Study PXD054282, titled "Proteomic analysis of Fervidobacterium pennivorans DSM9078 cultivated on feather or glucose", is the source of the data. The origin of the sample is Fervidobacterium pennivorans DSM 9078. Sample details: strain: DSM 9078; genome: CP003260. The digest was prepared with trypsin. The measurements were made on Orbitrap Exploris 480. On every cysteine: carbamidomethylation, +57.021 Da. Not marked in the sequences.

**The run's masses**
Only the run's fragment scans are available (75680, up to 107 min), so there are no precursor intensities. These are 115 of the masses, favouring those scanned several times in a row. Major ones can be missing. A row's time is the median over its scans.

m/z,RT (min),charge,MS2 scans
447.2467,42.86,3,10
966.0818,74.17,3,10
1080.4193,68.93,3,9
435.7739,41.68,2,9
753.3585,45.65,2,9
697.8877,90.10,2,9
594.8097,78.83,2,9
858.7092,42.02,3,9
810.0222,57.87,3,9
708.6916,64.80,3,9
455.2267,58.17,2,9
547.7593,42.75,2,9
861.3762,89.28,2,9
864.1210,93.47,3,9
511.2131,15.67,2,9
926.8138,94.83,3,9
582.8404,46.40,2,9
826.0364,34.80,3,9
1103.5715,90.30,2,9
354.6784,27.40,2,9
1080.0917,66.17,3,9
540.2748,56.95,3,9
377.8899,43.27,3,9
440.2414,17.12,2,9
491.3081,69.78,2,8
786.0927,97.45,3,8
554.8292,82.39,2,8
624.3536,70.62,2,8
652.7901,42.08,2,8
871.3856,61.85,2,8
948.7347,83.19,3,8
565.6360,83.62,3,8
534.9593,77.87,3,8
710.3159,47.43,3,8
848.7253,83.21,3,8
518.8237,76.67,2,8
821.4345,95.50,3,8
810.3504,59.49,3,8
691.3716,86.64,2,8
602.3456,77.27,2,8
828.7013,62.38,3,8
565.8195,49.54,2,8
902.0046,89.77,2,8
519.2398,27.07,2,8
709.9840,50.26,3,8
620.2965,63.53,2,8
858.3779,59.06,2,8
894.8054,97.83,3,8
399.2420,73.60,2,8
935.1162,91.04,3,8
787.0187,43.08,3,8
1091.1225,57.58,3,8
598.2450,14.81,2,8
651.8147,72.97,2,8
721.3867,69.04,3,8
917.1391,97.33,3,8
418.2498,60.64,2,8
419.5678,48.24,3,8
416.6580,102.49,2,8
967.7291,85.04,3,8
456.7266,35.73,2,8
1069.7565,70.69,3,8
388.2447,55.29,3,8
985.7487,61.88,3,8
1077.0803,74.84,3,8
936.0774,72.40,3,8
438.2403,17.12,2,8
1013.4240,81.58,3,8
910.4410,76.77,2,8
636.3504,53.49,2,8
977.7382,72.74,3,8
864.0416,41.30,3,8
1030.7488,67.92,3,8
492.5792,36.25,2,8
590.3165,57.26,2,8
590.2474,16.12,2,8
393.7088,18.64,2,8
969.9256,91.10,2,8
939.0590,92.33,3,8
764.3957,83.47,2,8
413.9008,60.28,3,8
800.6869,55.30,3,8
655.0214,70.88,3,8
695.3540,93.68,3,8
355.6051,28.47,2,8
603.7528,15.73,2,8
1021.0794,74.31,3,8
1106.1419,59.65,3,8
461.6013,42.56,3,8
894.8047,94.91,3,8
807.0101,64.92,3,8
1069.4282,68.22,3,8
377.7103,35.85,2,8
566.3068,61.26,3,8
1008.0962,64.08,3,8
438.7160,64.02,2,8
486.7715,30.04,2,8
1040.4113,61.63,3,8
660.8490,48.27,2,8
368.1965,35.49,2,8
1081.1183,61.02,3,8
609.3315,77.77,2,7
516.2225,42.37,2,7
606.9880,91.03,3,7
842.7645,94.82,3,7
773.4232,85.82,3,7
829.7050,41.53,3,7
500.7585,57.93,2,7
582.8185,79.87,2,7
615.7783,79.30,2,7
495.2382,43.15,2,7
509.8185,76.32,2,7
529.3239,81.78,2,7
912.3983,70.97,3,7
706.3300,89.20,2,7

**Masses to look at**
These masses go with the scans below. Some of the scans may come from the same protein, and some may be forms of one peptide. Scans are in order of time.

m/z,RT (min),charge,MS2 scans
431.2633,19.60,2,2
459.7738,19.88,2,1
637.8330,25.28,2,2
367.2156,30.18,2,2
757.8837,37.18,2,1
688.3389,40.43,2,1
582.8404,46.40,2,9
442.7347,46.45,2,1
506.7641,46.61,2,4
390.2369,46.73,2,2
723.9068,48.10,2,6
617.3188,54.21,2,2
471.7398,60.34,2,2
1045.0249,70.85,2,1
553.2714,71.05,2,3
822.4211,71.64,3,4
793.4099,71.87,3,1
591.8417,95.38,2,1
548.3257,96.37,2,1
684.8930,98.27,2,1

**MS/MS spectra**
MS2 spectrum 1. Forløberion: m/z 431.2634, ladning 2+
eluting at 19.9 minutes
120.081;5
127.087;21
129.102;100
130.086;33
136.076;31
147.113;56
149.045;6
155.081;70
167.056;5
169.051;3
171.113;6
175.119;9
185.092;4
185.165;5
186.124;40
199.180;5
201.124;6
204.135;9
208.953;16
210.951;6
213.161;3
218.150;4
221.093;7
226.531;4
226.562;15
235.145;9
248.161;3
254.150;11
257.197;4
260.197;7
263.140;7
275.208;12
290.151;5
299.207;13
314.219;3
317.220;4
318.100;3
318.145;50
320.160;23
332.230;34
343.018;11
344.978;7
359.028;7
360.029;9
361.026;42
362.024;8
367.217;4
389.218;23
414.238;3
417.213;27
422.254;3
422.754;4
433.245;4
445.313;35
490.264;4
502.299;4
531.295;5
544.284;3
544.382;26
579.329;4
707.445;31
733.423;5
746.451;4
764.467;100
Possible sequences: {"PGYVIGKK": "confident, 99%"}
From: Uncharacterized protein (Ferpe_1343, H9UD27)
Assignments:
120.081;5 (?)
127.087;21 (a2)
129.102;100 (y1-H2O)
130.086;33 (y1-NH3)
136.076;31 (imm Y)
147.113;56 (y1)
149.045;6 (?)
155.081;70 (b2)
167.056;5 (?)
169.051;3 (?)
171.113;6 (int. IG)
175.119;9 (?)
185.092;4 (?)
185.165;5 (int. VI-CO)
186.124;40 (int. GK)
199.180;5 (?)
201.124;6 (?)
204.135;9 (?)
208.953;16 (?)
210.951;6 (?)
213.161;3 (int. VI)
218.150;4 (?)
221.093;7 (int. GY)
226.531;4 (?)
226.562;15 (?)
235.145;9 (int. YV-CO)
248.161;3 (?)
254.150;11 (?)
257.197;4 (y2-H2O)
260.197;7 (?)
263.140;7 (int. YV)
275.208;12 (y2)
290.151;5 (a3)
299.207;13 (int. IGK)
314.219;3 (y3-H2O)
317.220;4 (?)
318.100;3 (?)
318.145;50 (b3)
320.160;23 (int. GYV)
332.230;34 (y3)
343.018;11 (?)
344.978;7 (?)
359.028;7 (?)
360.029;9 (?)
361.026;42 (?)
362.024;8 (?)
367.217;4 (?)
389.218;23 (a4)
414.238;3 (?)
417.213;27 (b4)
422.254;3 (precursor-H2O^2)
422.754;4 (precursor-NH3^2)
433.245;4 (int. GYVI)
445.313;35 (y4)
490.264;4 (?)
502.299;4 (?)
531.295;5 (?)
544.284;3 (?)
544.382;26 (y5)
579.329;4 (?)
707.445;31 (y6)
733.423;5 (?)
746.451;4 (?)
764.467;100 (y7)

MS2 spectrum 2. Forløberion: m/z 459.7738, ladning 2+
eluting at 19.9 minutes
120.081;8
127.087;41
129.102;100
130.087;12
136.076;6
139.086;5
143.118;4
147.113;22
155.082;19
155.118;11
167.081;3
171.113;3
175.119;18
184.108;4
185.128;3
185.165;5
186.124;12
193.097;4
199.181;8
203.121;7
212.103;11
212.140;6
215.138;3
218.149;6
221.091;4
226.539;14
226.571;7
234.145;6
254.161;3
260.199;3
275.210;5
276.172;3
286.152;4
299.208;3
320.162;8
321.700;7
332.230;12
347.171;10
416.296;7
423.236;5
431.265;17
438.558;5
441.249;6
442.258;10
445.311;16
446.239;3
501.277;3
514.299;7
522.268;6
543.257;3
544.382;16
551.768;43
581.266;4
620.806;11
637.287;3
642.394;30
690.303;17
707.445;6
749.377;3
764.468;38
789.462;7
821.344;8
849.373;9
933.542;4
Compared with scan 1, this peptide measures about 57.02 Da heavier. Shared peaks include that scan's y1, y2, y3, y4, y5, y6 and y7. Shifted by that mass: that scan's b2 to 212.103 (b3 here).
Possible sequences: {"GPGYVIGKK": "confident, 99%"}
From: Uncharacterized protein (Ferpe_1343, H9UD27)
Assignments:
120.081;8 (?)
127.087;41 (a2)
129.102;100 (y1-H2O)
130.087;12 (y1-NH3)
136.076;6 (imm Y)
139.086;5 (?)
143.118;4 (?)
147.113;22 (y1)
155.082;19 (b2)
155.118;11 (?)
167.081;3 (?)
171.113;3 (?)
175.119;18 (?)
184.108;4 (a3)
185.128;3 (?)
185.165;5 (?)
186.124;12 (?)
193.097;4 (?)
199.181;8 (?)
203.121;7 (?)
212.103;11 (b3)
212.140;6 (?)
215.138;3 (?)
218.149;6 (?)
221.091;4 (?)
226.539;14 (?)
226.571;7 (?)
234.145;6 (?)
254.161;3 (?)
260.199;3 (?)
275.210;5 (y2)
276.172;3 (?)
286.152;4 (?)
299.208;3 (int. IGK)
320.162;8 (int. GYV)
321.700;7 (?)
332.230;12 (y3)
347.171;10 (?)
416.296;7 (?)
423.236;5 (?)
431.265;17 (y8^2)
438.558;5 (?)
441.249;6 (?)
442.258;10 (?)
445.311;16 (y4)
446.239;3 (?)
501.277;3 (?)
514.299;7 (?)
522.268;6 (?)
543.257;3 (?)
544.382;16 (y5)
551.768;43 (?)
581.266;4 (?)
620.806;11 (?)
637.287;3 (?)
642.394;30 (?)
690.303;17 (?)
707.445;6 (y6)
749.377;3 (?)
764.468;38 (y7)
789.462;7 (?)
821.344;8 (?)
849.373;9 (?)
933.542;4 (?)

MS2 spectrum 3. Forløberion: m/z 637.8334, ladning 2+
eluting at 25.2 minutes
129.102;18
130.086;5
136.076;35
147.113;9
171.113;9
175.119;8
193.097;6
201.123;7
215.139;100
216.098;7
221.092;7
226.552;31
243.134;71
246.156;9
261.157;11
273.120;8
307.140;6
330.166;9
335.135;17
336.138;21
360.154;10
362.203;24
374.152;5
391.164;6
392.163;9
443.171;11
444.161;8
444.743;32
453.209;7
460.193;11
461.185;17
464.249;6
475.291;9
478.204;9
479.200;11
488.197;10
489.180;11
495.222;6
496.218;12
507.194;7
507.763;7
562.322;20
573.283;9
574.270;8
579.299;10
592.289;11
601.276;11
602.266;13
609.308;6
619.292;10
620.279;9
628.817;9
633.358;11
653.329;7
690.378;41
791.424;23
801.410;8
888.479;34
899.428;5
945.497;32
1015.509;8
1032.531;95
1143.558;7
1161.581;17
Possible sequences: {"IESGPTGASITNK": "confident, 99%"}
From: Uncharacterized protein (Ferpe_1343, H9UD27)
Assignments:
129.102;18 (y1-H2O)
130.086;5 (y1-NH3)
136.076;35 (?)
147.113;9 (y1)
171.113;9 (?)
175.119;8 (?)
193.097;6 (?)
201.123;7 (int. SI)
215.139;100 (a2)
216.098;7 (int. TN)
221.092;7 (?)
226.552;31 (?)
243.134;71 (b2)
246.156;9 (?)
261.157;11 (y2)
273.120;8 (?)
307.140;6 (?)
330.166;9 (b3)
335.135;17 (?)
336.138;21 (?)
360.154;10 (?)
362.203;24 (y3)
374.152;5 (?)
391.164;6 (?)
392.163;9 (?)
443.171;11 (?)
444.161;8 (?)
444.743;32 (y9^2)
453.209;7 (?)
460.193;11 (?)
461.185;17 (?)
464.249;6 (y10-H2O^2)
475.291;9 (y4)
478.204;9 (?)
479.200;11 (?)
488.197;10 (?)
489.180;11 (?)
495.222;6 (?)
496.218;12 (?)
507.194;7 (?)
507.763;7 (y11-H2O^2)
562.322;20 (y5)
573.283;9 (?)
574.270;8 (?)
579.299;10 (?)
592.289;11 (?)
601.276;11 (?)
602.266;13 (?)
609.308;6 (?)
619.292;10 (?)
620.279;9 (?)
628.817;9 (?)
633.358;11 (y6)
653.329;7 (?)
690.378;41 (y7)
791.424;23 (y8)
801.410;8 (?)
888.479;34 (y9)
899.428;5 (?)
945.497;32 (y10)
1015.509;8 (y11-NH3)
1032.531;95 (y11)
1143.558;7 (y12-H2O)
1161.581;17 (y12)

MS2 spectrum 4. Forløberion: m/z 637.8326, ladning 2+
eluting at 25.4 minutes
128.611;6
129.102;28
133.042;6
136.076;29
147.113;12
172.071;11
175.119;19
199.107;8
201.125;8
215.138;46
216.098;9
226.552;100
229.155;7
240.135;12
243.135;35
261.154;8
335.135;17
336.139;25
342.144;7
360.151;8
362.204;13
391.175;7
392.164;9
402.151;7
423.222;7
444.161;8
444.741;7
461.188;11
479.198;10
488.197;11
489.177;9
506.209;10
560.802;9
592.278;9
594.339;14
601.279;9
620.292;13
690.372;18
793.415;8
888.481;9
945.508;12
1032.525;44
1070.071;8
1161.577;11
Same precursor as scan 3 and at about the same time. The peaks in common include scan 3's y2, y3, y7, y9, y9^2, y10, y11 and y12.
Possible sequences: {"IESGPTGASITNK": "confident, 99%"}
From: Uncharacterized protein (Ferpe_1343, H9UD27)
Assignments:
128.611;6 (?)
129.102;28 (y1-H2O)
133.042;6 (?)
136.076;29 (?)
147.113;12 (y1)
172.071;11 (?)
175.119;19 (?)
199.107;8 (?)
201.125;8 (?)
215.138;46 (a2)
216.098;9 (int. GAS)
226.552;100 (?)
229.155;7 (?)
240.135;12 (?)
243.135;35 (b2)
261.154;8 (y2)
335.135;17 (?)
336.139;25 (?)
342.144;7 (?)
360.151;8 (?)
362.204;13 (y3)
391.175;7 (?)
392.164;9 (?)
402.151;7 (?)
423.222;7 (?)
444.161;8 (?)
444.741;7 (y9^2)
461.188;11 (?)
479.198;10 (?)
488.197;11 (?)
489.177;9 (?)
506.209;10 (?)
560.802;9 (?)
592.278;9 (?)
594.339;14 (?)
601.279;9 (?)
620.292;13 (?)
690.372;18 (y7)
793.415;8 (?)
888.481;9 (y9)
945.508;12 (y10)
1032.525;44 (y11)
1070.071;8 (?)
1161.577;11 (y12)

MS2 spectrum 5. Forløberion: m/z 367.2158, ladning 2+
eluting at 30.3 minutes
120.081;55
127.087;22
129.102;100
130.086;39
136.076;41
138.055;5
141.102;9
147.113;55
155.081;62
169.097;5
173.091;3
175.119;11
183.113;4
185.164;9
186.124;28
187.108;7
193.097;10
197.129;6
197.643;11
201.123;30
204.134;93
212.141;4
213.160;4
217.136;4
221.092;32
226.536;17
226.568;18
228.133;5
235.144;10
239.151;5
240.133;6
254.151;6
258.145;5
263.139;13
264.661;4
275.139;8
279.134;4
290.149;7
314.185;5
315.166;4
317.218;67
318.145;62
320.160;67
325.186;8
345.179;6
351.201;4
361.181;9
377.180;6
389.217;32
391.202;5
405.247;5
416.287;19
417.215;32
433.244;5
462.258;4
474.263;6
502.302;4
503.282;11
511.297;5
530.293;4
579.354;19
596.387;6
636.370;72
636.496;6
Against scan 1, the neutral mass is about 128.10 Da lighter. Shared peaks include that scan's b2, b3, b4 and y1. Shifted by that mass: scan 1's y3 to 204.134 (y2 here), y4 to 317.218 (y3 here), y5 to 416.287 (y4 here), y6 to 579.354 (y5 here), y7 to 636.370 (y6 here).
Possible sequences: {"PGYVIGK": "confident, 99%"}
From: Uncharacterized protein (Ferpe_1343, H9UD27)
Assignments:
120.081;55 (?)
127.087;22 (a2)
129.102;100 (y1-H2O)
130.086;39 (y1-NH3)
136.076;41 (imm Y)
138.055;5 (?)
141.102;9 (?)
147.113;55 (y1)
155.081;62 (b2)
169.097;5 (?)
173.091;3 (?)
175.119;11 (?)
183.113;4 (?)
185.164;9 (int. VI-CO)
186.124;28 (y2-H2O)
187.108;7 (y2-NH3)
193.097;10 (int. GY-CO)
197.129;6 (?)
197.643;11 (?)
201.123;30 (?)
204.134;93 (y2)
212.141;4 (?)
213.160;4 (int. VI)
217.136;4 (?)
221.092;32 (int. GY)
226.536;17 (?)
226.568;18 (?)
228.133;5 (?)
235.144;10 (int. YV-CO)
239.151;5 (?)
240.133;6 (?)
254.151;6 (?)
258.145;5 (?)
263.139;13 (int. YV)
264.661;4 (?)
275.139;8 (?)
279.134;4 (?)
290.149;7 (a3)
314.185;5 (?)
315.166;4 (?)
317.218;67 (y3)
318.145;62 (b3)
320.160;67 (int. GYV)
325.186;8 (?)
345.179;6 (?)
351.201;4 (?)
361.181;9 (?)
377.180;6 (?)
389.217;32 (a4)
391.202;5 (?)
405.247;5 (?)
416.287;19 (y4)
417.215;32 (b4)
433.244;5 (int. GYVI)
462.258;4 (?)
474.263;6 (?)
502.302;4 (a5)
503.282;11 (?)
511.297;5 (?)
530.293;4 (b5)
579.354;19 (y5)
596.387;6 (?)
636.370;72 (y6)
636.496;6 (?)

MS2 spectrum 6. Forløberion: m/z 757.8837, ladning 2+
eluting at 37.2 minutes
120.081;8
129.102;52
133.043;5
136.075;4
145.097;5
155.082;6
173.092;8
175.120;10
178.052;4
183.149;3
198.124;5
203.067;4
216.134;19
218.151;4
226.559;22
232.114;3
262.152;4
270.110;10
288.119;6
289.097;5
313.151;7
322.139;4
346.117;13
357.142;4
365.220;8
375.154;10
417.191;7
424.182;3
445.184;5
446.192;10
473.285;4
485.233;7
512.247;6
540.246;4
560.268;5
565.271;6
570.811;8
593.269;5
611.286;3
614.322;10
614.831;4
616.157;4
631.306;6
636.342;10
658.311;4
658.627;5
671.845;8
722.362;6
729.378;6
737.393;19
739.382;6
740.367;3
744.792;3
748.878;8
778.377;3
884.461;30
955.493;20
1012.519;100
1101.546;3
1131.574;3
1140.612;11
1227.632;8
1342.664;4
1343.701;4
Possible sequences: {"ATDSKGAFTYGQLR": "confident, 99%"}
From: Uncharacterized protein (Ferpe_1343, H9UD27)
Assignments:
120.081;8 (imm F)
129.102;52 (?)
133.043;5 (?)
136.075;4 (imm Y)
145.097;5 (a2)
155.082;6 (b2-H2O)
173.092;8 (b2)
175.120;10 (y1)
178.052;4 (?)
183.149;3 (?)
198.124;5 (int. SK-H2O)
203.067;4 (int. DS)
216.134;19 (int. SK)
218.151;4 (?)
226.559;22 (?)
232.114;3 (?)
262.152;4 (?)
270.110;10 (b3-H2O)
288.119;6 (b3)
289.097;5 (?)
313.151;7 (?)
322.139;4 (int. TYG)
346.117;13 (?)
357.142;4 (b4-H2O)
365.220;8 (?)
375.154;10 (b4)
417.191;7 (?)
424.182;3 (?)
445.184;5 (?)
446.192;10 (?)
473.285;4 (y4)
485.233;7 (b5-H2O)
512.247;6 (?)
540.246;4 (?)
560.268;5 (b6)
565.271;6 (?)
570.811;8 (y10^2)
593.269;5 (?)
611.286;3 (?)
614.322;10 (y11^2)
614.831;4 (?)
616.157;4 (?)
631.306;6 (b7)
636.342;10 (y5)
658.311;4 (?)
658.627;5 (?)
671.845;8 (y12^2)
722.362;6 (y13^2)
729.378;6 (?)
737.393;19 (y6)
739.382;6 (?)
740.367;3 (?)
744.792;3 (?)
748.878;8 (precursor-H2O^2)
778.377;3 (b8)
884.461;30 (y7)
955.493;20 (y8)
1012.519;100 (y9)
1101.546;3 (?)
1131.574;3 (?)
1140.612;11 (y10)
1227.632;8 (y11)
1342.664;4 (y12)
1343.701;4 (?)

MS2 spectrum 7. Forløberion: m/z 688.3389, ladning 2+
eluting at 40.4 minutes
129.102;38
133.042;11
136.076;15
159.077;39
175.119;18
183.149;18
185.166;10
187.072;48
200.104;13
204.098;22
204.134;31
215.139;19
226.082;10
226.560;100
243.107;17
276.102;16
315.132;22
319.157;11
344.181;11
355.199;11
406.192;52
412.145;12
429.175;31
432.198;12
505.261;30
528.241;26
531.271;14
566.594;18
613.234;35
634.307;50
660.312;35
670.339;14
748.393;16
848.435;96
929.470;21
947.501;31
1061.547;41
Possible sequences: {"DAQNVTIEVSDGK": "confident, 99%"}
From: Uncharacterized protein (Ferpe_1343, H9UD27)
Assignments:
129.102;38 (y1-H2O)
133.042;11 (?)
136.076;15 (?)
159.077;39 (a2)
175.119;18 (?)
183.149;18 (?)
185.166;10 (?)
187.072;48 (b2)
200.104;13 (int. AQ)
204.098;22 (?)
204.134;31 (y2)
215.139;19 (int. TI)
226.082;10 (?)
226.560;100 (?)
243.107;17 (int. QN)
276.102;16 (?)
315.132;22 (b3)
319.157;11 (y3)
344.181;11 (int. TIE)
355.199;11 (?)
406.192;52 (y4)
412.145;12 (b4-NH3)
429.175;31 (b4)
432.198;12 (?)
505.261;30 (y5)
528.241;26 (b5)
531.271;14 (y10^2)
566.594;18 (?)
613.234;35 (?)
634.307;50 (y6)
660.312;35 (?)
670.339;14 (?)
748.393;16 (?)
848.435;96 (y8)
929.470;21 (?)
947.501;31 (y9)
1061.547;41 (y10)

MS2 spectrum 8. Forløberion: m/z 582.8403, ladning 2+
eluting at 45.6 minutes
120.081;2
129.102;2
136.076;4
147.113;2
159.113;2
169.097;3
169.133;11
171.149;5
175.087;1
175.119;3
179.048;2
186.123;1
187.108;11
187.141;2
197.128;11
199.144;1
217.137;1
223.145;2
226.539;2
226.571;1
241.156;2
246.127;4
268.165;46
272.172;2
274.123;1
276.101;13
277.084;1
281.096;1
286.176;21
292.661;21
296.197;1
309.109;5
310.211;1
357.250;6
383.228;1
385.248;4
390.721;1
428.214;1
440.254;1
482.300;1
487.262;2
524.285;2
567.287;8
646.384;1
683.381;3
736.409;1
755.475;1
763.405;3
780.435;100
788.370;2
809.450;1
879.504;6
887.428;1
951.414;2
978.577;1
Possible sequences: {"VSVVPVPPTNR": "confident, 99%"}
From: Uncharacterized protein (Ferpe_1343, H9UD27)
Assignments:
120.081;2 (?)
129.102;2 (?)
136.076;4 (?)
147.113;2 (?)
159.113;2 (a2)
169.097;3 (b2-H2O)
169.133;11 (int. VP-CO)
171.149;5 (int. VV-CO)
175.087;1 (?)
175.119;3 (y1)
179.048;2 (?)
186.123;1 (?)
187.108;11 (b2)
187.141;2 (?)
197.128;11 (int. VP)
199.144;1 (int. VV)
217.137;1 (?)
223.145;2 (?)
226.539;2 (?)
226.571;1 (?)
241.156;2 (?)
246.127;4 (?)
268.165;46 (b3-H2O)
272.172;2 (?)
274.123;1 (?)
276.101;13 (?)
277.084;1 (?)
281.096;1 (?)
286.176;21 (b3)
292.661;21 (y5^2)
296.197;1 (int. VVP)
309.109;5 (?)
310.211;1 (?)
357.250;6 (a4)
383.228;1 (int. SVVP)
385.248;4 (b4)
390.721;1 (y7^2)
428.214;1 (?)
440.254;1 (y8^2)
482.300;1 (b5)
487.262;2 (y4)
524.285;2 (?)
567.287;8 (y5-NH3)
646.384;1 (?)
683.381;3 (y6)
736.409;1 (?)
755.475;1 (?)
763.405;3 (y7-NH3)
780.435;100 (y7)
788.370;2 (?)
809.450;1 (?)
879.504;6 (y8)
887.428;1 (?)
951.414;2 (?)
978.577;1 (y9)

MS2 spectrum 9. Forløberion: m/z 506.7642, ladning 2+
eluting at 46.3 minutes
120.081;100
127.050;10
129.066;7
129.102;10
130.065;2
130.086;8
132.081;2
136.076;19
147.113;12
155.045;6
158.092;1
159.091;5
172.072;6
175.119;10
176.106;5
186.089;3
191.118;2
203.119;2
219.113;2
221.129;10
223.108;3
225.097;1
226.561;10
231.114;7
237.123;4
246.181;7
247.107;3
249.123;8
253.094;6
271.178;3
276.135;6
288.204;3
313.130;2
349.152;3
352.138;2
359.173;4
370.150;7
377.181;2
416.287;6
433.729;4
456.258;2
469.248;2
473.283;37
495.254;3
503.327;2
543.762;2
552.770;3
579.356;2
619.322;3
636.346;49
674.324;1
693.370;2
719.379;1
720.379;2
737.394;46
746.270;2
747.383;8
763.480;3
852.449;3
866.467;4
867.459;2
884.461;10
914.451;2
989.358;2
Relative to scan 6, this peptide measures about 502.24 Da lighter. Recurring here: scan 6's y1, y4, y5, y6 and y7. Shifted by that mass: scan 6's b7 to 129.066 (b2 here), b8 to 276.135 (b3 here).
Possible sequences: {"GAFTYGQLR": "confident, 99%"}
From: Uncharacterized protein (Ferpe_1343, H9UD27)
Assignments:
120.081;100 (imm F)
127.050;10 (?)
129.066;7 (b2)
129.102;10 (?)
130.065;2 (?)
130.086;8 (?)
132.081;2 (?)
136.076;19 (imm Y)
147.113;12 (?)
155.045;6 (?)
158.092;1 (y1-NH3)
159.091;5 (?)
172.072;6 (?)
175.119;10 (y1)
176.106;5 (?)
186.089;3 (int. GQ)
191.118;2 (int. AF-CO)
203.119;2 (?)
219.113;2 (int. AF)
221.129;10 (int. FT-CO)
223.108;3 (?)
225.097;1 (?)
226.561;10 (?)
231.114;7 (int. FT-H2O)
237.123;4 (?)
246.181;7 (?)
247.107;3 (?)
249.123;8 (int. FT)
253.094;6 (?)
271.178;3 (y2-NH3)
276.135;6 (b3)
288.204;3 (y2)
313.130;2 (?)
349.152;3 (int. YGQ)
352.138;2 (?)
359.173;4 (b4-H2O)
370.150;7 (?)
377.181;2 (b4)
416.287;6 (?)
433.729;4 (y7-H2O^2)
456.258;2 (y4-NH3)
469.248;2 (y8-H2O^2)
473.283;37 (y4)
495.254;3 (?)
503.327;2 (?)
543.762;2 (?)
552.770;3 (?)
579.356;2 (?)
619.322;3 (y5-NH3)
636.346;49 (y5)
674.324;1 (?)
693.370;2 (?)
719.379;1 (y6-H2O)
720.379;2 (?)
737.394;46 (y6)
746.270;2 (?)
747.383;8 (?)
763.480;3 (?)
852.449;3 (?)
866.467;4 (?)
867.459;2 (?)
884.461;10 (y7)
914.451;2 (?)
989.358;2 (?)

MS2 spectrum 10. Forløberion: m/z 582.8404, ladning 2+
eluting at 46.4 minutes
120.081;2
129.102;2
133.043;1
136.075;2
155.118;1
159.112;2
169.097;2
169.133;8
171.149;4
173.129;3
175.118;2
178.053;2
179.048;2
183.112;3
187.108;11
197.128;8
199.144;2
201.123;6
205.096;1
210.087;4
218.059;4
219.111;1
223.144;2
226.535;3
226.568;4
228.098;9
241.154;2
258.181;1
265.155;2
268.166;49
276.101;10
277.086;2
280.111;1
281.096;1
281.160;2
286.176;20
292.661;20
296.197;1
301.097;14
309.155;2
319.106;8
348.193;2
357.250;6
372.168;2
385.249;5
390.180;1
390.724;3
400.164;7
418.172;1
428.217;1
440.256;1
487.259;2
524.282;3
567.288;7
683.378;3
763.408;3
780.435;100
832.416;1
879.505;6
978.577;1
The same precursor as scan 8. Shared peaks include scan 8's y4, y5^2, y6, y7, y7^2, y8, y8^2 and y9.
Possible sequences: {"VSVVPVPPTNR": "confident, 99%"}
From: Uncharacterized protein (Ferpe_1343, H9UD27)
Assignments:
120.081;2 (?)
129.102;2 (?)
133.043;1 (?)
136.075;2 (?)
155.118;1 (?)
159.112;2 (a2)
169.097;2 (b2-H2O)
169.133;8 (int. VP-CO)
171.149;4 (int. VV-CO)
173.129;3 (?)
175.118;2 (y1)
178.053;2 (?)
179.048;2 (?)
183.112;3 (?)
187.108;11 (b2)
197.128;8 (int. VP)
199.144;2 (int. VV)
201.123;6 (?)
205.096;1 (?)
210.087;4 (?)
218.059;4 (?)
219.111;1 (?)
223.144;2 (?)
226.535;3 (?)
226.568;4 (?)
228.098;9 (?)
241.154;2 (?)
258.181;1 (a3)
265.155;2 (?)
268.166;49 (b3-H2O)
276.101;10 (?)
277.086;2 (?)
280.111;1 (?)
281.096;1 (?)
281.160;2 (?)
286.176;20 (b3)
292.661;20 (y5^2)
296.197;1 (int. VVP)
301.097;14 (?)
309.155;2 (?)
319.106;8 (?)
348.193;2 (?)
357.250;6 (a4)
372.168;2 (?)
385.249;5 (b4)
390.180;1 (?)
390.724;3 (y7^2)
400.164;7 (?)
418.172;1 (?)
428.217;1 (?)
440.256;1 (y8^2)
487.259;2 (y4)
524.282;3 (?)
567.288;7 (y5-NH3)
683.378;3 (y6)
763.408;3 (y7-NH3)
780.435;100 (y7)
832.416;1 (?)
879.505;6 (y8)
978.577;1 (y9)

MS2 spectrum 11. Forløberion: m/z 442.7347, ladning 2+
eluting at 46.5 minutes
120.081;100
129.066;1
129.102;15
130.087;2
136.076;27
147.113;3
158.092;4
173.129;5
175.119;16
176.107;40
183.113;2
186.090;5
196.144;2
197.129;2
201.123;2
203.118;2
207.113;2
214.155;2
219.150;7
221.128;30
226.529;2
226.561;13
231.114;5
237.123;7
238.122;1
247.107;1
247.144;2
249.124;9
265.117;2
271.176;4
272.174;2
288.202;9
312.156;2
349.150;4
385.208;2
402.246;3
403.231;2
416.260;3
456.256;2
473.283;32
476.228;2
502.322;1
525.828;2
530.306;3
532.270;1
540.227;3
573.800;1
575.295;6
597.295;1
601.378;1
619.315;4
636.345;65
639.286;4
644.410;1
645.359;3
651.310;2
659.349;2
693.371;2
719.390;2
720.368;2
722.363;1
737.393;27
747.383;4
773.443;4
Against scan 9, the neutral mass is about 128.06 Da lighter. Recurring here: scan 9's y1, y2, y4, y5 and y6. Shifted by that mass: scan 9's b4 to 249.124 (b2 here).
Possible sequences: {"FTYGQLR": "confident, 99%"}
From: Uncharacterized protein (Ferpe_1343, H9UD27)
Assignments:
120.081;100 (imm F)
129.066;1 (?)
129.102;15 (?)
130.087;2 (?)
136.076;27 (imm Y)
147.113;3 (?)
158.092;4 (y1-NH3)
173.129;5 (?)
175.119;16 (y1)
176.107;40 (?)
183.113;2 (?)
186.090;5 (?)
196.144;2 (?)
197.129;2 (?)
201.123;2 (?)
203.118;2 (?)
207.113;2 (?)
214.155;2 (?)
219.150;7 (?)
221.128;30 (a2)
226.529;2 (?)
226.561;13 (?)
231.114;5 (b2-H2O)
237.123;7 (int. TY-CO)
238.122;1 (?)
247.107;1 (int. TY-H2O)
247.144;2 (?)
249.124;9 (b2)
265.117;2 (int. TY)
271.176;4 (y2-NH3)
272.174;2 (?)
288.202;9 (y2)
312.156;2 (?)
349.150;4 (int. YGQ)
385.208;2 (?)
402.246;3 (?)
403.231;2 (?)
416.260;3 (y3)
456.256;2 (y4-NH3)
473.283;32 (y4)
476.228;2 (?)
502.322;1 (?)
525.828;2 (?)
530.306;3 (?)
532.270;1 (?)
540.227;3 (?)
573.800;1 (?)
575.295;6 (?)
597.295;1 (?)
601.378;1 (?)
619.315;4 (y5-NH3)
636.345;65 (y5)
639.286;4 (?)
644.410;1 (?)
645.359;3 (?)
651.310;2 (?)
659.349;2 (?)
693.371;2 (?)
719.390;2 (?)
720.368;2 (y6-NH3)
722.363;1 (?)
737.393;27 (y6)
747.383;4 (?)
773.443;4 (?)

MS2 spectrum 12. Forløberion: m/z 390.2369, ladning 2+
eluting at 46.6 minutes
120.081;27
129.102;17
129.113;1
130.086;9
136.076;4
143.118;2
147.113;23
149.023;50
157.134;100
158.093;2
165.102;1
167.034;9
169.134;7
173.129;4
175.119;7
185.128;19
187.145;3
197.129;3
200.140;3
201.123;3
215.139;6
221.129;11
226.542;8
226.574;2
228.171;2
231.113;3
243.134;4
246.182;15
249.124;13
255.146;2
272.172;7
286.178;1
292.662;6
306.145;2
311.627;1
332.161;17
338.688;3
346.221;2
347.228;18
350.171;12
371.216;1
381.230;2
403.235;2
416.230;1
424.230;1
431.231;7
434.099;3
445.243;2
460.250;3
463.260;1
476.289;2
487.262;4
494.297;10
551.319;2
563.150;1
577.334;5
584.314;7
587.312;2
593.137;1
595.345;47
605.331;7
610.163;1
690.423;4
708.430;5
Possible sequences: {"ALTFTVK": "confident, 99%"}
From: Uncharacterized protein (Ferpe_1343, H9UD27)
Assignments:
120.081;27 (imm F)
129.102;17 (y1-H2O)
129.113;1 (?)
130.086;9 (y1-NH3)
136.076;4 (?)
143.118;2 (?)
147.113;23 (y1)
149.023;50 (?)
157.134;100 (a2)
158.093;2 (?)
165.102;1 (?)
167.034;9 (?)
169.134;7 (?)
173.129;4 (int. TV-CO)
175.119;7 (?)
185.128;19 (b2)
187.145;3 (int. LT-CO)
197.129;3 (int. LT-H2O)
200.140;3 (?)
201.123;3 (int. TV)
215.139;6 (int. LT)
221.129;11 (int. TF-CO)
226.542;8 (?)
226.574;2 (?)
228.171;2 (y2-H2O)
231.113;3 (int. TF-H2O)
243.134;4 (?)
246.182;15 (y2)
249.124;13 (int. TF)
255.146;2 (?)
272.172;7 (?)
286.178;1 (b3)
292.662;6 (?)
306.145;2 (?)
311.627;1 (?)
332.161;17 (int. TFT-H2O)
338.688;3 (?)
346.221;2 (?)
347.228;18 (y3)
350.171;12 (int. TFT)
371.216;1 (?)
381.230;2 (precursor-H2O^2)
403.235;2 (?)
416.230;1 (?)
424.230;1 (?)
431.231;7 (?)
434.099;3 (?)
445.243;2 (?)
460.250;3 (?)
463.260;1 (?)
476.289;2 (y4-H2O)
487.262;4 (?)
494.297;10 (y4)
551.319;2 (?)
563.150;1 (?)
577.334;5 (y5-H2O)
584.314;7 (?)
587.312;2 (?)
593.137;1 (?)
595.345;47 (y5)
605.331;7 (?)
610.163;1 (?)
690.423;4 (y6-H2O)
708.430;5 (y6)

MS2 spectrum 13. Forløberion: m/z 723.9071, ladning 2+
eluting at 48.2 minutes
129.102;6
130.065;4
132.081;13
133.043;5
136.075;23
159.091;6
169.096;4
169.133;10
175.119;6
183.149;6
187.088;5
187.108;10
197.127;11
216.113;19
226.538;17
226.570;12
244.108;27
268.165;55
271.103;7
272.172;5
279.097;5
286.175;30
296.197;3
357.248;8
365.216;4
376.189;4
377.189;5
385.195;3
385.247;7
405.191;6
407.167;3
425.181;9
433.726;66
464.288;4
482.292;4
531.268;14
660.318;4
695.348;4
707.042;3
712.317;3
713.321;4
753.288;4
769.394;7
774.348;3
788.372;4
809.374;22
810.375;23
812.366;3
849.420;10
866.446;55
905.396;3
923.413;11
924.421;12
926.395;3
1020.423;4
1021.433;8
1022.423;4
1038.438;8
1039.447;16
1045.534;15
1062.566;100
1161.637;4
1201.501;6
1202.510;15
Compared with scan 10, this peptide measures about 282.13 Da heavier. The peaks in common include that scan's b2, b3 and b4. Shifted by that mass, divided by the ion's charge: that scan's y4 to 769.394 (y7 here), y5^2 to 433.726 (y8^2 here), y7 to 1062.566 (y10 here), y8 to 1161.637 (y11 here).
Possible sequences: {"VSVVPVPPTNRAPN": "fairly confident, 90%"}
From: Uncharacterized protein (Ferpe_1343, H9UD27)
Assignments:
129.102;6 (?)
130.065;4 (?)
132.081;13 (?)
133.043;5 (?)
136.075;23 (?)
159.091;6 (?)
169.096;4 (b2-H2O)
169.133;10 (int. VP-CO)
175.119;6 (?)
183.149;6 (?)
187.088;5 (?)
187.108;10 (b2)
197.127;11 (int. VP)
216.113;19 (?)
226.538;17 (?)
226.570;12 (?)
244.108;27 (?)
268.165;55 (b3-H2O)
271.103;7 (?)
272.172;5 (?)
279.097;5 (?)
286.175;30 (b3)
296.197;3 (int. VVP)
357.248;8 (a4)
365.216;4 (?)
376.189;4 (?)
377.189;5 (?)
385.195;3 (?)
385.247;7 (b4)
405.191;6 (?)
407.167;3 (?)
425.181;9 (?)
433.726;66 (y8^2)
464.288;4 (b5-H2O)
482.292;4 (b5)
531.268;14 (?)
660.318;4 (?)
695.348;4 (?)
707.042;3 (?)
712.317;3 (?)
713.321;4 (?)
753.288;4 (?)
769.394;7 (y7)
774.348;3 (?)
788.372;4 (?)
809.374;22 (?)
810.375;23 (?)
812.366;3 (?)
849.420;10 (y8-NH3)
866.446;55 (y8)
905.396;3 (?)
923.413;11 (?)
924.421;12 (?)
926.395;3 (?)
1020.423;4 (?)
1021.433;8 (?)
1022.423;4 (?)
1038.438;8 (?)
1039.447;16 (?)
1045.534;15 (y10-NH3)
1062.566;100 (y10)
1161.637;4 (y11)
1201.501;6 (?)
1202.510;15 (?)

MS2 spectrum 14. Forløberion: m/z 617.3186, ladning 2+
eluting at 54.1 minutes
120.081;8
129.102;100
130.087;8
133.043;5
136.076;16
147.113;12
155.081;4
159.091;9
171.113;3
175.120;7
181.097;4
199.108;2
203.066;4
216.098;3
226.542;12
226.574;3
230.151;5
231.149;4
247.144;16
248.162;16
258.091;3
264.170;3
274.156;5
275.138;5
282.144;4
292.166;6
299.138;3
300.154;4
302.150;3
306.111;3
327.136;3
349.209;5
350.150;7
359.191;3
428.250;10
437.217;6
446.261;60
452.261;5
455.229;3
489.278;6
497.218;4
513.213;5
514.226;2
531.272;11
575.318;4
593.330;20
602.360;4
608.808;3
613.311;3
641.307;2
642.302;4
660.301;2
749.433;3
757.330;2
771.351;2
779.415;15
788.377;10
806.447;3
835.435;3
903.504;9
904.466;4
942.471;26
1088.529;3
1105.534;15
Possible sequences: {"KYYWFPTTK": "confident, 99%"}
From: Uncharacterized protein (Ferpe_1343, H9UD27)
Assignments:
120.081;8 (imm F)
129.102;100 (y1-H2O)
130.087;8 (y1-NH3)
133.043;5 (?)
136.076;16 (imm Y)
147.113;12 (y1)
155.081;4 (?)
159.091;9 (imm W)
171.113;3 (int. PT-CO)
175.120;7 (?)
181.097;4 (int. PT-H2O)
199.108;2 (int. PT)
203.066;4 (?)
216.098;3 (?)
226.542;12 (?)
226.574;3 (?)
230.151;5 (y2-H2O)
231.149;4 (?)
247.144;16 (?)
248.162;16 (y2)
258.091;3 (?)
264.170;3 (a2)
274.156;5 (b2-H2O)
275.138;5 (b2-NH3)
282.144;4 (int. PTT-H2O)
292.166;6 (b2)
299.138;3 (int. YY-CO)
300.154;4 (int. PTT)
302.150;3 (?)
306.111;3 (?)
327.136;3 (int. YY)
349.209;5 (y3)
350.150;7 (int. YW)
359.191;3 (?)
428.250;10 (y4-H2O)
437.217;6 (b3-H2O)
446.261;60 (y4)
452.261;5 (?)
455.229;3 (b3)
489.278;6 (?)
497.218;4 (int. YWF)
513.213;5 (int. YYW)
514.226;2 (?)
531.272;11 (?)
575.318;4 (y5-H2O)
593.330;20 (y5)
602.360;4 (?)
608.808;3 (precursor-NH3^2)
613.311;3 (a4)
641.307;2 (b4)
642.302;4 (?)
660.301;2 (?)
749.433;3 (?)
757.330;2 (?)
771.351;2 (b5-NH3)
779.415;15 (y6)
788.377;10 (b5)
806.447;3 (?)
835.435;3 (?)
903.504;9 (?)
904.466;4 (?)
942.471;26 (y7)
1088.529;3 (?)
1105.534;15 (y8)

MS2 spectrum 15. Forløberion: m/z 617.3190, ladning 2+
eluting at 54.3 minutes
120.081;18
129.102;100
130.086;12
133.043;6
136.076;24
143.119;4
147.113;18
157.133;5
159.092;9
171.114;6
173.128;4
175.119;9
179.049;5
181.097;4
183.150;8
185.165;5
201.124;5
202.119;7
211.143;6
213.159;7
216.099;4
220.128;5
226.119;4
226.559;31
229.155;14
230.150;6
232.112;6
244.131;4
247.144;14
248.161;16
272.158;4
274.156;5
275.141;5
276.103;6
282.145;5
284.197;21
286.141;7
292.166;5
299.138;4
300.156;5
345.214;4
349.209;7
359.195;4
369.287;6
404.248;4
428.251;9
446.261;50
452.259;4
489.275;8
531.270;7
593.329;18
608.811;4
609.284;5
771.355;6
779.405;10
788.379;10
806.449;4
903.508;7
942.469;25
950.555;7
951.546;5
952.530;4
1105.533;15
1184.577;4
Same precursor as scan 14 and at about the same time. Shared peaks include that scan's y1, y2, y3, y4, y5, y6, y7 and y8.
Possible sequences: {"KYYWFPTTK": "confident, 99%"}
From: Uncharacterized protein (Ferpe_1343, H9UD27)
Assignments:
120.081;18 (imm F)
129.102;100 (y1-H2O)
130.086;12 (y1-NH3)
133.043;6 (?)
136.076;24 (imm Y)
143.119;4 (?)
147.113;18 (y1)
157.133;5 (?)
159.092;9 (imm W)
171.114;6 (?)
173.128;4 (?)
175.119;9 (?)
179.049;5 (?)
181.097;4 (?)
183.150;8 (?)
185.165;5 (?)
201.124;5 (?)
202.119;7 (?)
211.143;6 (?)
213.159;7 (?)
216.099;4 (?)
220.128;5 (?)
226.119;4 (?)
226.559;31 (?)
229.155;14 (?)
230.150;6 (y2-H2O)
232.112;6 (?)
244.131;4 (?)
247.144;14 (?)
248.161;16 (y2)
272.158;4 (?)
274.156;5 (b2-H2O)
275.141;5 (b2-NH3)
276.103;6 (?)
282.145;5 (int. PTT-H2O)
284.197;21 (?)
286.141;7 (?)
292.166;5 (b2)
299.138;4 (?)
300.156;5 (int. PTT)
345.214;4 (?)
349.209;7 (y3)
359.195;4 (?)
369.287;6 (?)
404.248;4 (?)
428.251;9 (y4-H2O)
446.261;50 (y4)
452.259;4 (?)
489.275;8 (?)
531.270;7 (?)
593.329;18 (y5)
608.811;4 (precursor-NH3^2)
609.284;5 (?)
771.355;6 (b5-NH3)
779.405;10 (y6)
788.379;10 (b5)
806.449;4 (?)
903.508;7 (?)
942.469;25 (y7)
950.555;7 (?)
951.546;5 (?)
952.530;4 (?)
1105.533;15 (y8)
1184.577;4 (?)

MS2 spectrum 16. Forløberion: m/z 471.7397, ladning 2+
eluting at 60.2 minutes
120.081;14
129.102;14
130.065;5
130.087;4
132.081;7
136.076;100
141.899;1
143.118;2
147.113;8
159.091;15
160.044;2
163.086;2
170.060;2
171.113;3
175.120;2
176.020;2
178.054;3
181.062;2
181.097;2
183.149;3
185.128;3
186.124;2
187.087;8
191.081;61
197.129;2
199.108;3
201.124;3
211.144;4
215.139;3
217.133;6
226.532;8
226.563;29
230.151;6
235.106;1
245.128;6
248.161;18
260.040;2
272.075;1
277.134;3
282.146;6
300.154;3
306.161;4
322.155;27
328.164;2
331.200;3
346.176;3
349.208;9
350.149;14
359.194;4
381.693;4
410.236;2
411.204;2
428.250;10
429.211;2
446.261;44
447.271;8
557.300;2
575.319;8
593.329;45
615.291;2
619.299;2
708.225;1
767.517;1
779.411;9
Compared with scan 14, this peptide measures about 291.16 Da lighter. The peaks in common include scan 14's y1, y2, y3, y4, y5 and y6. Moved by the same mass: scan 14's b4 to 350.149 (b2 here).
Possible sequences: {"YWFPTTK": "confident, 99%"}
From: Uncharacterized protein (Ferpe_1343, H9UD27)
Assignments:
120.081;14 (imm F)
129.102;14 (y1-H2O)
130.065;5 (?)
130.087;4 (y1-NH3)
132.081;7 (?)
136.076;100 (imm Y)
141.899;1 (?)
143.118;2 (?)
147.113;8 (y1)
159.091;15 (imm W)
160.044;2 (?)
163.086;2 (?)
170.060;2 (?)
171.113;3 (int. PT-CO)
175.120;2 (?)
176.020;2 (?)
178.054;3 (?)
181.062;2 (?)
181.097;2 (int. PT-H2O)
183.149;3 (?)
185.128;3 (?)
186.124;2 (?)
187.087;8 (?)
191.081;61 (?)
197.129;2 (?)
199.108;3 (int. PT)
201.124;3 (?)
211.144;4 (?)
215.139;3 (?)
217.133;6 (int. FP-CO)
226.532;8 (?)
226.563;29 (?)
230.151;6 (y2-H2O)
235.106;1 (?)
245.128;6 (int. FP)
248.161;18 (y2)
260.040;2 (?)
272.075;1 (?)
277.134;3 (?)
282.146;6 (int. PTT-H2O)
300.154;3 (int. PTT)
306.161;4 (?)
322.155;27 (a2)
328.164;2 (int. FPT-H2O)
331.200;3 (y3-H2O)
346.176;3 (int. FPT)
349.208;9 (y3)
350.149;14 (b2)
359.194;4 (?)
381.693;4 (y6-NH3^2)
410.236;2 (?)
411.204;2 (?)
428.250;10 (y4-H2O)
429.211;2 (?)
446.261;44 (y4)
447.271;8 (?)
557.300;2 (?)
575.319;8 (y5-H2O)
593.329;45 (y5)
615.291;2 (?)
619.299;2 (?)
708.225;1 (?)
767.517;1 (?)
779.411;9 (y6)

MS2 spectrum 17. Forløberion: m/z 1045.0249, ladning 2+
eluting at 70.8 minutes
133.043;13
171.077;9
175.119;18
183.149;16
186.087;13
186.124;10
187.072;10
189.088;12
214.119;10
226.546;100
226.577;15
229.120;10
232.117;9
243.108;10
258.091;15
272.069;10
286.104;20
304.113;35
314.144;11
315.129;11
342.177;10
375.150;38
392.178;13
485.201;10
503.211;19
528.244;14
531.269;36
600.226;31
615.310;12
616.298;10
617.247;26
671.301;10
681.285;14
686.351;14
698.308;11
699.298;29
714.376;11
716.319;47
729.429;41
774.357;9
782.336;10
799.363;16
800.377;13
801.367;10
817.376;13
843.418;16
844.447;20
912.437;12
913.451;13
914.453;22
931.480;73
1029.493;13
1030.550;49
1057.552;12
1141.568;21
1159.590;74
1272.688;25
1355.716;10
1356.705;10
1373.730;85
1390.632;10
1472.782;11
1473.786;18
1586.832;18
Possible sequences: {"STDAQNVTIEVSDGKGGIANL": "confident, 99%"}
From: Uncharacterized protein (Ferpe_1343, H9UD27)
Assignments:
133.043;13 (?)
171.077;9 (b2-H2O)
175.119;18 (?)
183.149;16 (?)
186.087;13 (int. AN)
186.124;10 (int. GK)
187.072;10 (int. DA)
189.088;12 (b2)
214.119;10 (int. NV)
226.546;100 (?)
226.577;15 (?)
229.120;10 (y2-NH3)
232.117;9 (?)
243.108;10 (int. QN)
258.091;15 (?)
272.069;10 (?)
286.104;20 (b3-H2O)
304.113;35 (b3)
314.144;11 (int. AQN)
315.129;11 (int. DAQ)
342.177;10 (int. QNV)
375.150;38 (b4)
392.178;13 (?)
485.201;10 (b5-H2O)
503.211;19 (b5)
528.244;14 (?)
531.269;36 (?)
600.226;31 (b6-NH3)
615.310;12 (?)
616.298;10 (?)
617.247;26 (b6)
671.301;10 (?)
681.285;14 (?)
686.351;14 (?)
698.308;11 (b7-H2O)
699.298;29 (b7-NH3)
714.376;11 (?)
716.319;47 (b7)
729.429;41 (y8)
774.357;9 (?)
782.336;10 (?)
799.363;16 (b8-H2O)
800.377;13 (?)
801.367;10 (?)
817.376;13 (b8)
843.418;16 (?)
844.447;20 (y9)
912.437;12 (b9-H2O)
913.451;13 (b19-H2O^2)
914.453;22 (y10-NH3)
931.480;73 (y10)
1029.493;13 (?)
1030.550;49 (y11)
1057.552;12 (?)
1141.568;21 (y12-H2O)
1159.590;74 (y12)
1272.688;25 (y13)
1355.716;10 (y14-H2O)
1356.705;10 (y14-NH3)
1373.730;85 (y14)
1390.632;10 (?)
1472.782;11 (y15)
1473.786;18 (y15 M+1)
1586.832;18 (y16)

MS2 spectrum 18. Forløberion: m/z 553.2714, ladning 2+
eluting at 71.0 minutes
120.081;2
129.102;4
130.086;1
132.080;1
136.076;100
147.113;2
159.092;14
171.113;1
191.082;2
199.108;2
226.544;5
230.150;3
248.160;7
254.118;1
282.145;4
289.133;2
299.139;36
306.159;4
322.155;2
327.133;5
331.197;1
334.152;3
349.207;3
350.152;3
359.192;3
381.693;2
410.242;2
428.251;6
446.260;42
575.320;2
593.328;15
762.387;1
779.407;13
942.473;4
Relative to scan 14, this peptide measures about 128.09 Da lighter. Recurring here: that scan's y1, y2, y3, y4, y5, y6 and y7. Moved by the same mass: that scan's b3 to 327.133 (b2 here).
Possible sequences: {"YYWFPTTK": "confident, 99%"}
From: Uncharacterized protein (Ferpe_1343, H9UD27)
Assignments:
120.081;2 (imm F)
129.102;4 (y1-H2O)
130.086;1 (y1-NH3)
132.080;1 (?)
136.076;100 (imm Y)
147.113;2 (y1)
159.092;14 (imm W)
171.113;1 (int. PT-CO)
191.082;2 (?)
199.108;2 (int. PT)
226.544;5 (?)
230.150;3 (y2-H2O)
248.160;7 (y2)
254.118;1 (?)
282.145;4 (?)
289.133;2 (?)
299.139;36 (a2)
306.159;4 (int. WF-CO)
322.155;2 (int. YW-CO)
327.133;5 (b2)
331.197;1 (y3-H2O)
334.152;3 (int. WF)
349.207;3 (y3)
350.152;3 (int. YW)
359.192;3 (?)
381.693;2 (y6-NH3^2)
410.242;2 (?)
428.251;6 (y4-H2O)
446.260;42 (y4)
575.320;2 (y5-H2O)
593.328;15 (y5)
762.387;1 (y6-NH3)
779.407;13 (y6)
942.473;4 (y7)

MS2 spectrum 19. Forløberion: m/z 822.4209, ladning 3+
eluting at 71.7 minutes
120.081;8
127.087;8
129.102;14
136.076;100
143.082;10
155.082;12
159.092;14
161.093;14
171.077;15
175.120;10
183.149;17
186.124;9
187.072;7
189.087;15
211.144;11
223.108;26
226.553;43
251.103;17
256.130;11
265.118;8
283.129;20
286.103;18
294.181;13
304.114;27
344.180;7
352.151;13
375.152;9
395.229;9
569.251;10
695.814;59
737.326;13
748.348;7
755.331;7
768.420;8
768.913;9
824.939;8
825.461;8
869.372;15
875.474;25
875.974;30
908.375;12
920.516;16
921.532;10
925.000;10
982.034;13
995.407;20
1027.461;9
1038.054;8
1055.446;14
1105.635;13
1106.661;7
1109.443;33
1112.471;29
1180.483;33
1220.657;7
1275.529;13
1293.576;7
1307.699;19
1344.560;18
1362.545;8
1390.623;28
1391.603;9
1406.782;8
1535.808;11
Compared with scan 17, this peptide measures about 376.21 Da heavier. The peaks in common include that scan's b2, b3 and b4. Moved by the same mass: scan 17's y8 to 1105.635 (y11 here), y9 to 1220.657 (y12 here), y10 to 1307.699 (y13 here), y11 to 1406.782 (y14 here), y12 to 1535.808 (y15 here).
Possible sequences: {"STDAQNVTIEVSDGKGGIANLTFK": "confident, 99%"}
From: Uncharacterized protein (Ferpe_1343, H9UD27)
Assignments:
120.081;8 (imm F)
127.087;8 (?)
129.102;14 (y1-H2O)
136.076;100 (?)
143.082;10 (?)
155.082;12 (?)
159.092;14 (?)
161.093;14 (a2)
171.077;15 (b2-H2O)
175.120;10 (?)
183.149;17 (?)
186.124;9 (?)
187.072;7 (?)
189.087;15 (b2)
211.144;11 (?)
223.108;26 (?)
226.553;43 (?)
251.103;17 (?)
256.130;11 (?)
265.118;8 (?)
283.129;20 (?)
286.103;18 (b3-H2O)
294.181;13 (y2)
304.114;27 (b3)
344.180;7 (int. TIE)
352.151;13 (?)
375.152;9 (b4)
395.229;9 (y3)
569.251;10 (?)
695.814;59 (?)
737.326;13 (?)
748.348;7 (?)
755.331;7 (?)
768.420;8 (?)
768.913;9 (?)
824.939;8 (y16^2)
825.461;8 (?)
869.372;15 (?)
875.474;25 (y17^2)
875.974;30 (y17^2 M+1)
908.375;12 (?)
920.516;16 (y9)
921.532;10 (?)
925.000;10 (y18^2)
982.034;13 (y19^2)
995.407;20 (?)
1027.461;9 (?)
1038.054;8 (?)
1055.446;14 (?)
1105.635;13 (y11)
1106.661;7 (?)
1109.443;33 (?)
1112.471;29 (?)
1180.483;33 (?)
1220.657;7 (y12)
1275.529;13 (?)
1293.576;7 (?)
1307.699;19 (y13)
1344.560;18 (?)
1362.545;8 (?)
1390.623;28 (?)
1391.603;9 (?)
1406.782;8 (y14)
1535.808;11 (y15)

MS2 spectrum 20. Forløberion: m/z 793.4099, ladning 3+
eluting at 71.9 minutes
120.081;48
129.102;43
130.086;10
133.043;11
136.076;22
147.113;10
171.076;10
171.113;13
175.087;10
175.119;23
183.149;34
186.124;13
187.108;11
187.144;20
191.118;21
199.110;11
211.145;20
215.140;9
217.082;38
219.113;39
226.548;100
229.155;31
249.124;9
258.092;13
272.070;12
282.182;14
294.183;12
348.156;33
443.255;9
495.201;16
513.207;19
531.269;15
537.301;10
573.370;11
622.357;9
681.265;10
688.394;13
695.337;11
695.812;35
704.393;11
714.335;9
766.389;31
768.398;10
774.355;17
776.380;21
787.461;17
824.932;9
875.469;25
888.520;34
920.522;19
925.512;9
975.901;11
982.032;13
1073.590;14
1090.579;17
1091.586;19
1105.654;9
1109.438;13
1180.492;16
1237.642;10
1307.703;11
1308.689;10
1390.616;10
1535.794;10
Against scan 19, this peptide measures about 87.03 Da lighter. Shared peaks include scan 19's y2, y9, y11, y13, y15, y17^2 and y19^2. Shifted by that mass: that scan's b3 to 217.082 (b2 here).
Possible sequences: {"TDAQNVTIEVSDGKGGIANLTFK": "fairly confident, 90%"}
From: Uncharacterized protein (Ferpe_1343, H9UD27)
Assignments:
120.081;48 (imm F)
129.102;43 (y1-H2O)
130.086;10 (y1-NH3)
133.043;11 (?)
136.076;22 (?)
147.113;10 (y1)
171.076;10 (?)
171.113;13 (?)
175.087;10 (?)
175.119;23 (?)
183.149;34 (?)
186.124;13 (?)
187.108;11 (?)
187.144;20 (?)
191.118;21 (?)
199.110;11 (?)
211.145;20 (?)
215.140;9 (?)
217.082;38 (b2)
219.113;39 (?)
226.548;100 (?)
229.155;31 (?)
249.124;9 (?)
258.092;13 (?)
272.070;12 (?)
282.182;14 (?)
294.183;12 (y2)
348.156;33 (?)
443.255;9 (?)
495.201;16 (?)
513.207;19 (?)
531.269;15 (?)
537.301;10 (?)
573.370;11 (?)
622.357;9 (y5)
681.265;10 (?)
688.394;13 (?)
695.337;11 (?)
695.812;35 (?)
704.393;11 (?)
714.335;9 (?)
766.389;31 (?)
768.398;10 (y15^2)
774.355;17 (?)
776.380;21 (?)
787.461;17 (?)
824.932;9 (?)
875.469;25 (y17^2)
888.520;34 (?)
920.522;19 (y9)
925.512;9 (?)
975.901;11 (?)
982.032;13 (y19^2)
1073.590;14 (?)
1090.579;17 (?)
1091.586;19 (?)
1105.654;9 (y11)
1109.438;13 (?)
1180.492;16 (?)
1237.642;10 (?)
1307.703;11 (y13)
1308.689;10 (?)
1390.616;10 (?)
1535.794;10 (y15)

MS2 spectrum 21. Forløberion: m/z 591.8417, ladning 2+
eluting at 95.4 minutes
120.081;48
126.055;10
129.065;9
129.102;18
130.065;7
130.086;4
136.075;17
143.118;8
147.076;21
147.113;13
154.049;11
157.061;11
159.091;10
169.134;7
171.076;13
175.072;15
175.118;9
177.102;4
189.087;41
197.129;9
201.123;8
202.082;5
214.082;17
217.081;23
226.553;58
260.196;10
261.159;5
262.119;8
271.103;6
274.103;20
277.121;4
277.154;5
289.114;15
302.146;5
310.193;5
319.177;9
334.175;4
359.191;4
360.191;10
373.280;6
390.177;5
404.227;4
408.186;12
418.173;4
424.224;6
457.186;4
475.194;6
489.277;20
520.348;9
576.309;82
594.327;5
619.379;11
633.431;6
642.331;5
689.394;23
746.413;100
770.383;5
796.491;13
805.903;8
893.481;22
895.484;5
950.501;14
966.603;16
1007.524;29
Possible sequences: {"SEGLYIFLLK": "confident, 99%"}
From: Uncharacterized protein (Ferpe_1343, H9UD27)
Assignments:
120.081;48 (imm F)
126.055;10 (?)
129.065;9 (?)
129.102;18 (y1-H2O)
130.065;7 (?)
130.086;4 (y1-NH3)
136.075;17 (imm Y)
143.118;8 (?)
147.076;21 (?)
147.113;13 (y1)
154.049;11 (?)
157.061;11 (?)
159.091;10 (?)
169.134;7 (?)
171.076;13 (?)
175.072;15 (?)
175.118;9 (?)
177.102;4 (?)
189.087;41 (a2)
197.129;9 (?)
201.123;8 (?)
202.082;5 (?)
214.082;17 (?)
217.081;23 (b2)
226.553;58 (?)
260.196;10 (y2)
261.159;5 (?)
262.119;8 (?)
271.103;6 (?)
274.103;20 (b3)
277.121;4 (?)
277.154;5 (?)
289.114;15 (?)
302.146;5 (?)
310.193;5 (?)
319.177;9 (?)
334.175;4 (int. GLY)
359.191;4 (?)
360.191;10 (?)
373.280;6 (y3)
390.177;5 (?)
404.227;4 (?)
408.186;12 (?)
418.173;4 (?)
424.224;6 (int. YIF)
457.186;4 (?)
475.194;6 (?)
489.277;20 (?)
520.348;9 (y4)
576.309;82 (?)
594.327;5 (?)
619.379;11 (?)
633.431;6 (y5)
642.331;5 (?)
689.394;23 (?)
746.413;100 (?)
770.383;5 (?)
796.491;13 (y6)
805.903;8 (?)
893.481;22 (?)
895.484;5 (?)
950.501;14 (?)
966.603;16 (y8)
1007.524;29 (?)

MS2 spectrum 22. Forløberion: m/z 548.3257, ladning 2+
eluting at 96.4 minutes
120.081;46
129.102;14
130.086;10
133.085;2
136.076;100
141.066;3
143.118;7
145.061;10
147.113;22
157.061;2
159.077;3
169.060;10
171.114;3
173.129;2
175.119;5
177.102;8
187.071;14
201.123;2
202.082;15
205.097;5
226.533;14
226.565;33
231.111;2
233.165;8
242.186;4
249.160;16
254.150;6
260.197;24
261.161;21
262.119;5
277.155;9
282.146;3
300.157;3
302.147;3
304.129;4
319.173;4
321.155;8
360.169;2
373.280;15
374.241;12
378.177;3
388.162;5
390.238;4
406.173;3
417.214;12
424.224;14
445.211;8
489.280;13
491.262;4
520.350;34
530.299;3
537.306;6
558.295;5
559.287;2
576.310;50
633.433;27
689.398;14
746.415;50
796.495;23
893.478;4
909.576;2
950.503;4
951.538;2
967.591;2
Compared with scan 21, this peptide measures about 87.03 Da lighter. Shared peaks include scan 21's y1, y2, y3, y4, y5 and y6. Moved by the same mass: scan 21's b3 to 187.071 (b2 here).
Possible sequences: {"EGLYIFLLK": "confident, 99%"}
From: Uncharacterized protein (Ferpe_1343, H9UD27)
Assignments:
120.081;46 (imm F)
129.102;14 (y1-H2O)
130.086;10 (y1-NH3)
133.085;2 (?)
136.076;100 (imm Y)
141.066;3 (?)
143.118;7 (int. GL-CO)
145.061;10 (?)
147.113;22 (y1)
157.061;2 (?)
159.077;3 (a2)
169.060;10 (b2-H2O)
171.114;3 (int. GL)
173.129;2 (?)
175.119;5 (?)
177.102;8 (?)
187.071;14 (b2)
201.123;2 (?)
202.082;15 (?)
205.097;5 (?)
226.533;14 (?)
226.565;33 (?)
231.111;2 (?)
233.165;8 (int. IF-CO)
242.186;4 (y2-H2O)
249.160;16 (int. LY-CO)
254.150;6 (?)
260.197;24 (y2)
261.161;21 (int. IF)
262.119;5 (?)
277.155;9 (int. LY)
282.146;3 (b3-H2O)
300.157;3 (b3)
302.147;3 (?)
304.129;4 (?)
319.173;4 (?)
321.155;8 (?)
360.169;2 (?)
373.280;15 (y3)
374.241;12 (int. IFL)
378.177;3 (?)
388.162;5 (?)
390.238;4 (y6-NH3^2)
406.173;3 (?)
417.214;12 (?)
424.224;14 (int. YIF)
445.211;8 (b4-H2O)
489.280;13 (?)
491.262;4 (?)
520.350;34 (y4)
530.299;3 (?)
537.306;6 (int. LYIF)
558.295;5 (b5-H2O)
559.287;2 (?)
576.310;50 (?)
633.433;27 (y5)
689.398;14 (?)
746.415;50 (?)
796.495;23 (y6)
893.478;4 (?)
909.576;2 (y7)
950.503;4 (?)
951.538;2 (?)
967.591;2 (?)

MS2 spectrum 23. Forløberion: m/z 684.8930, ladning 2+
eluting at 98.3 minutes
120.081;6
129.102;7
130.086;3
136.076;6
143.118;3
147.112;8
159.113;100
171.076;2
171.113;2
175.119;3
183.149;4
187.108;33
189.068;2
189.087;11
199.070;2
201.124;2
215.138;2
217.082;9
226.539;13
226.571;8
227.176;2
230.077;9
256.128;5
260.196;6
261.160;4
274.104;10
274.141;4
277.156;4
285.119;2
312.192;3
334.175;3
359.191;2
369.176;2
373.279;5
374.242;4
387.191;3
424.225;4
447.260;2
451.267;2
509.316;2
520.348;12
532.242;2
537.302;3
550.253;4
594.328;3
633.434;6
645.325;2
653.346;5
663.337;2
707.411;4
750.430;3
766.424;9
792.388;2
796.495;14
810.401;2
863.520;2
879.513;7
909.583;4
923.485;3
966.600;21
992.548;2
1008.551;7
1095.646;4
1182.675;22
Relative to scan 21, the neutral mass is about 186.10 Da heavier. Recurring here: scan 21's y1, y2, y3, y4, y5, y6 and y8.
Possible sequences: {"SVSEGLYIFLLK": "confident, 99%"}
From: Uncharacterized protein (Ferpe_1343, H9UD27)
Assignments:
120.081;6 (imm F)
129.102;7 (y1-H2O)
130.086;3 (y1-NH3)
136.076;6 (imm Y)
143.118;3 (int. GL-CO)
147.112;8 (y1)
159.113;100 (a2)
171.076;2 (?)
171.113;2 (int. GL)
175.119;3 (?)
183.149;4 (?)
187.108;33 (b2)
189.068;2 (?)
189.087;11 (int. SE-CO)
199.070;2 (int. SE-H2O)
201.124;2 (?)
215.138;2 (?)
217.082;9 (int. SE)
226.539;13 (?)
226.571;8 (?)
227.176;2 (int. LL)
230.077;9 (?)
256.128;5 (b3-H2O)
260.196;6 (y2)
261.160;4 (int. IF)
274.104;10 (int. SEG)
274.141;4 (b3)
277.156;4 (int. LY)
285.119;2 (?)
312.192;3 (?)
334.175;3 (int. GLY)
359.191;2 (?)
369.176;2 (?)
373.279;5 (y3)
374.242;4 (int. IFL)
387.191;3 (?)
424.225;4 (int. YIF)
447.260;2 (int. GLYI)
451.267;2 (?)
509.316;2 (?)
520.348;12 (y4)
532.242;2 (?)
537.302;3 (int. LYIF)
550.253;4 (?)
594.328;3 (?)
633.434;6 (y5)
645.325;2 (?)
653.346;5 (?)
663.337;2 (?)
707.411;4 (?)
750.430;3 (?)
766.424;9 (?)
792.388;2 (?)
796.495;14 (y6)
810.401;2 (?)
863.520;2 (?)
879.513;7 (?)
909.583;4 (y7)
923.485;3 (?)
966.600;21 (y8)
992.548;2 (?)
1008.551;7 (?)
1095.646;4 (y9)
1182.675;22 (y10)

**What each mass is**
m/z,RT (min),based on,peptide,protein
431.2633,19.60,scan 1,PGYVIGKK,Uncharacterized protein (H9UD27)
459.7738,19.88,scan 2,GPGYVIGKK,Uncharacterized protein (H9UD27)
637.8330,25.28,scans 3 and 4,IESGPTGASITNK,Uncharacterized protein (H9UD27)
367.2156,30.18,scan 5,PGYVIGK,Uncharacterized protein (H9UD27)
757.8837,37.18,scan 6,ATDSKGAFTYGQLR,Uncharacterized protein (H9UD27)
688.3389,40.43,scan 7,DAQNVTIEVSDGK,Uncharacterized protein (H9UD27)
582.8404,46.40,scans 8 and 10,VSVVPVPPTNR,Uncharacterized protein (H9UD27)
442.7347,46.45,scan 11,FTYGQLR,Uncharacterized protein (H9UD27)
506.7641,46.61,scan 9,GAFTYGQLR,Uncharacterized protein (H9UD27)
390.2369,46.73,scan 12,ALTFTVK,Uncharacterized protein (H9UD27)
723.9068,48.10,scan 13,VSVVPVPPTNRAPN,Uncharacterized protein (H9UD27)
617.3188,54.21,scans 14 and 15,KYYWFPTTK,Uncharacterized protein (H9UD27)
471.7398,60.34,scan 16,YWFPTTK,Uncharacterized protein (H9UD27)
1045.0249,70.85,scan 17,STDAQNVTIEVSDGKGGIANL,Uncharacterized protein (H9UD27)
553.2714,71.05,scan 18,YYWFPTTK,Uncharacterized protein (H9UD27)
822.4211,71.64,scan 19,STDAQNVTIEVSDGKGGIANLTFK,Uncharacterized protein (H9UD27)
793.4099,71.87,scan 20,TDAQNVTIEVSDGKGGIANLTFK,Uncharacterized protein (H9UD27)
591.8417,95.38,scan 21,SEGLYIFLLK,Uncharacterized protein (H9UD27)
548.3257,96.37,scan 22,EGLYIFLLK,Uncharacterized protein (H9UD27)
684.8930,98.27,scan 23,SVSEGLYIFLLK,Uncharacterized protein (H9UD27)

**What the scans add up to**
- Scans 1, 2, 3, 4, 5, 6, 7, 8, 9, 10, 11, 12, 13, 14, 15, 16, 17, 18, 19, 20, 21, 22 and 23: 20 peptides of Uncharacterized protein (Ferpe_1343, H9UD27). These scans cover residues 161-173, 181-220, 250-256 and 258-298 of its 804 residues.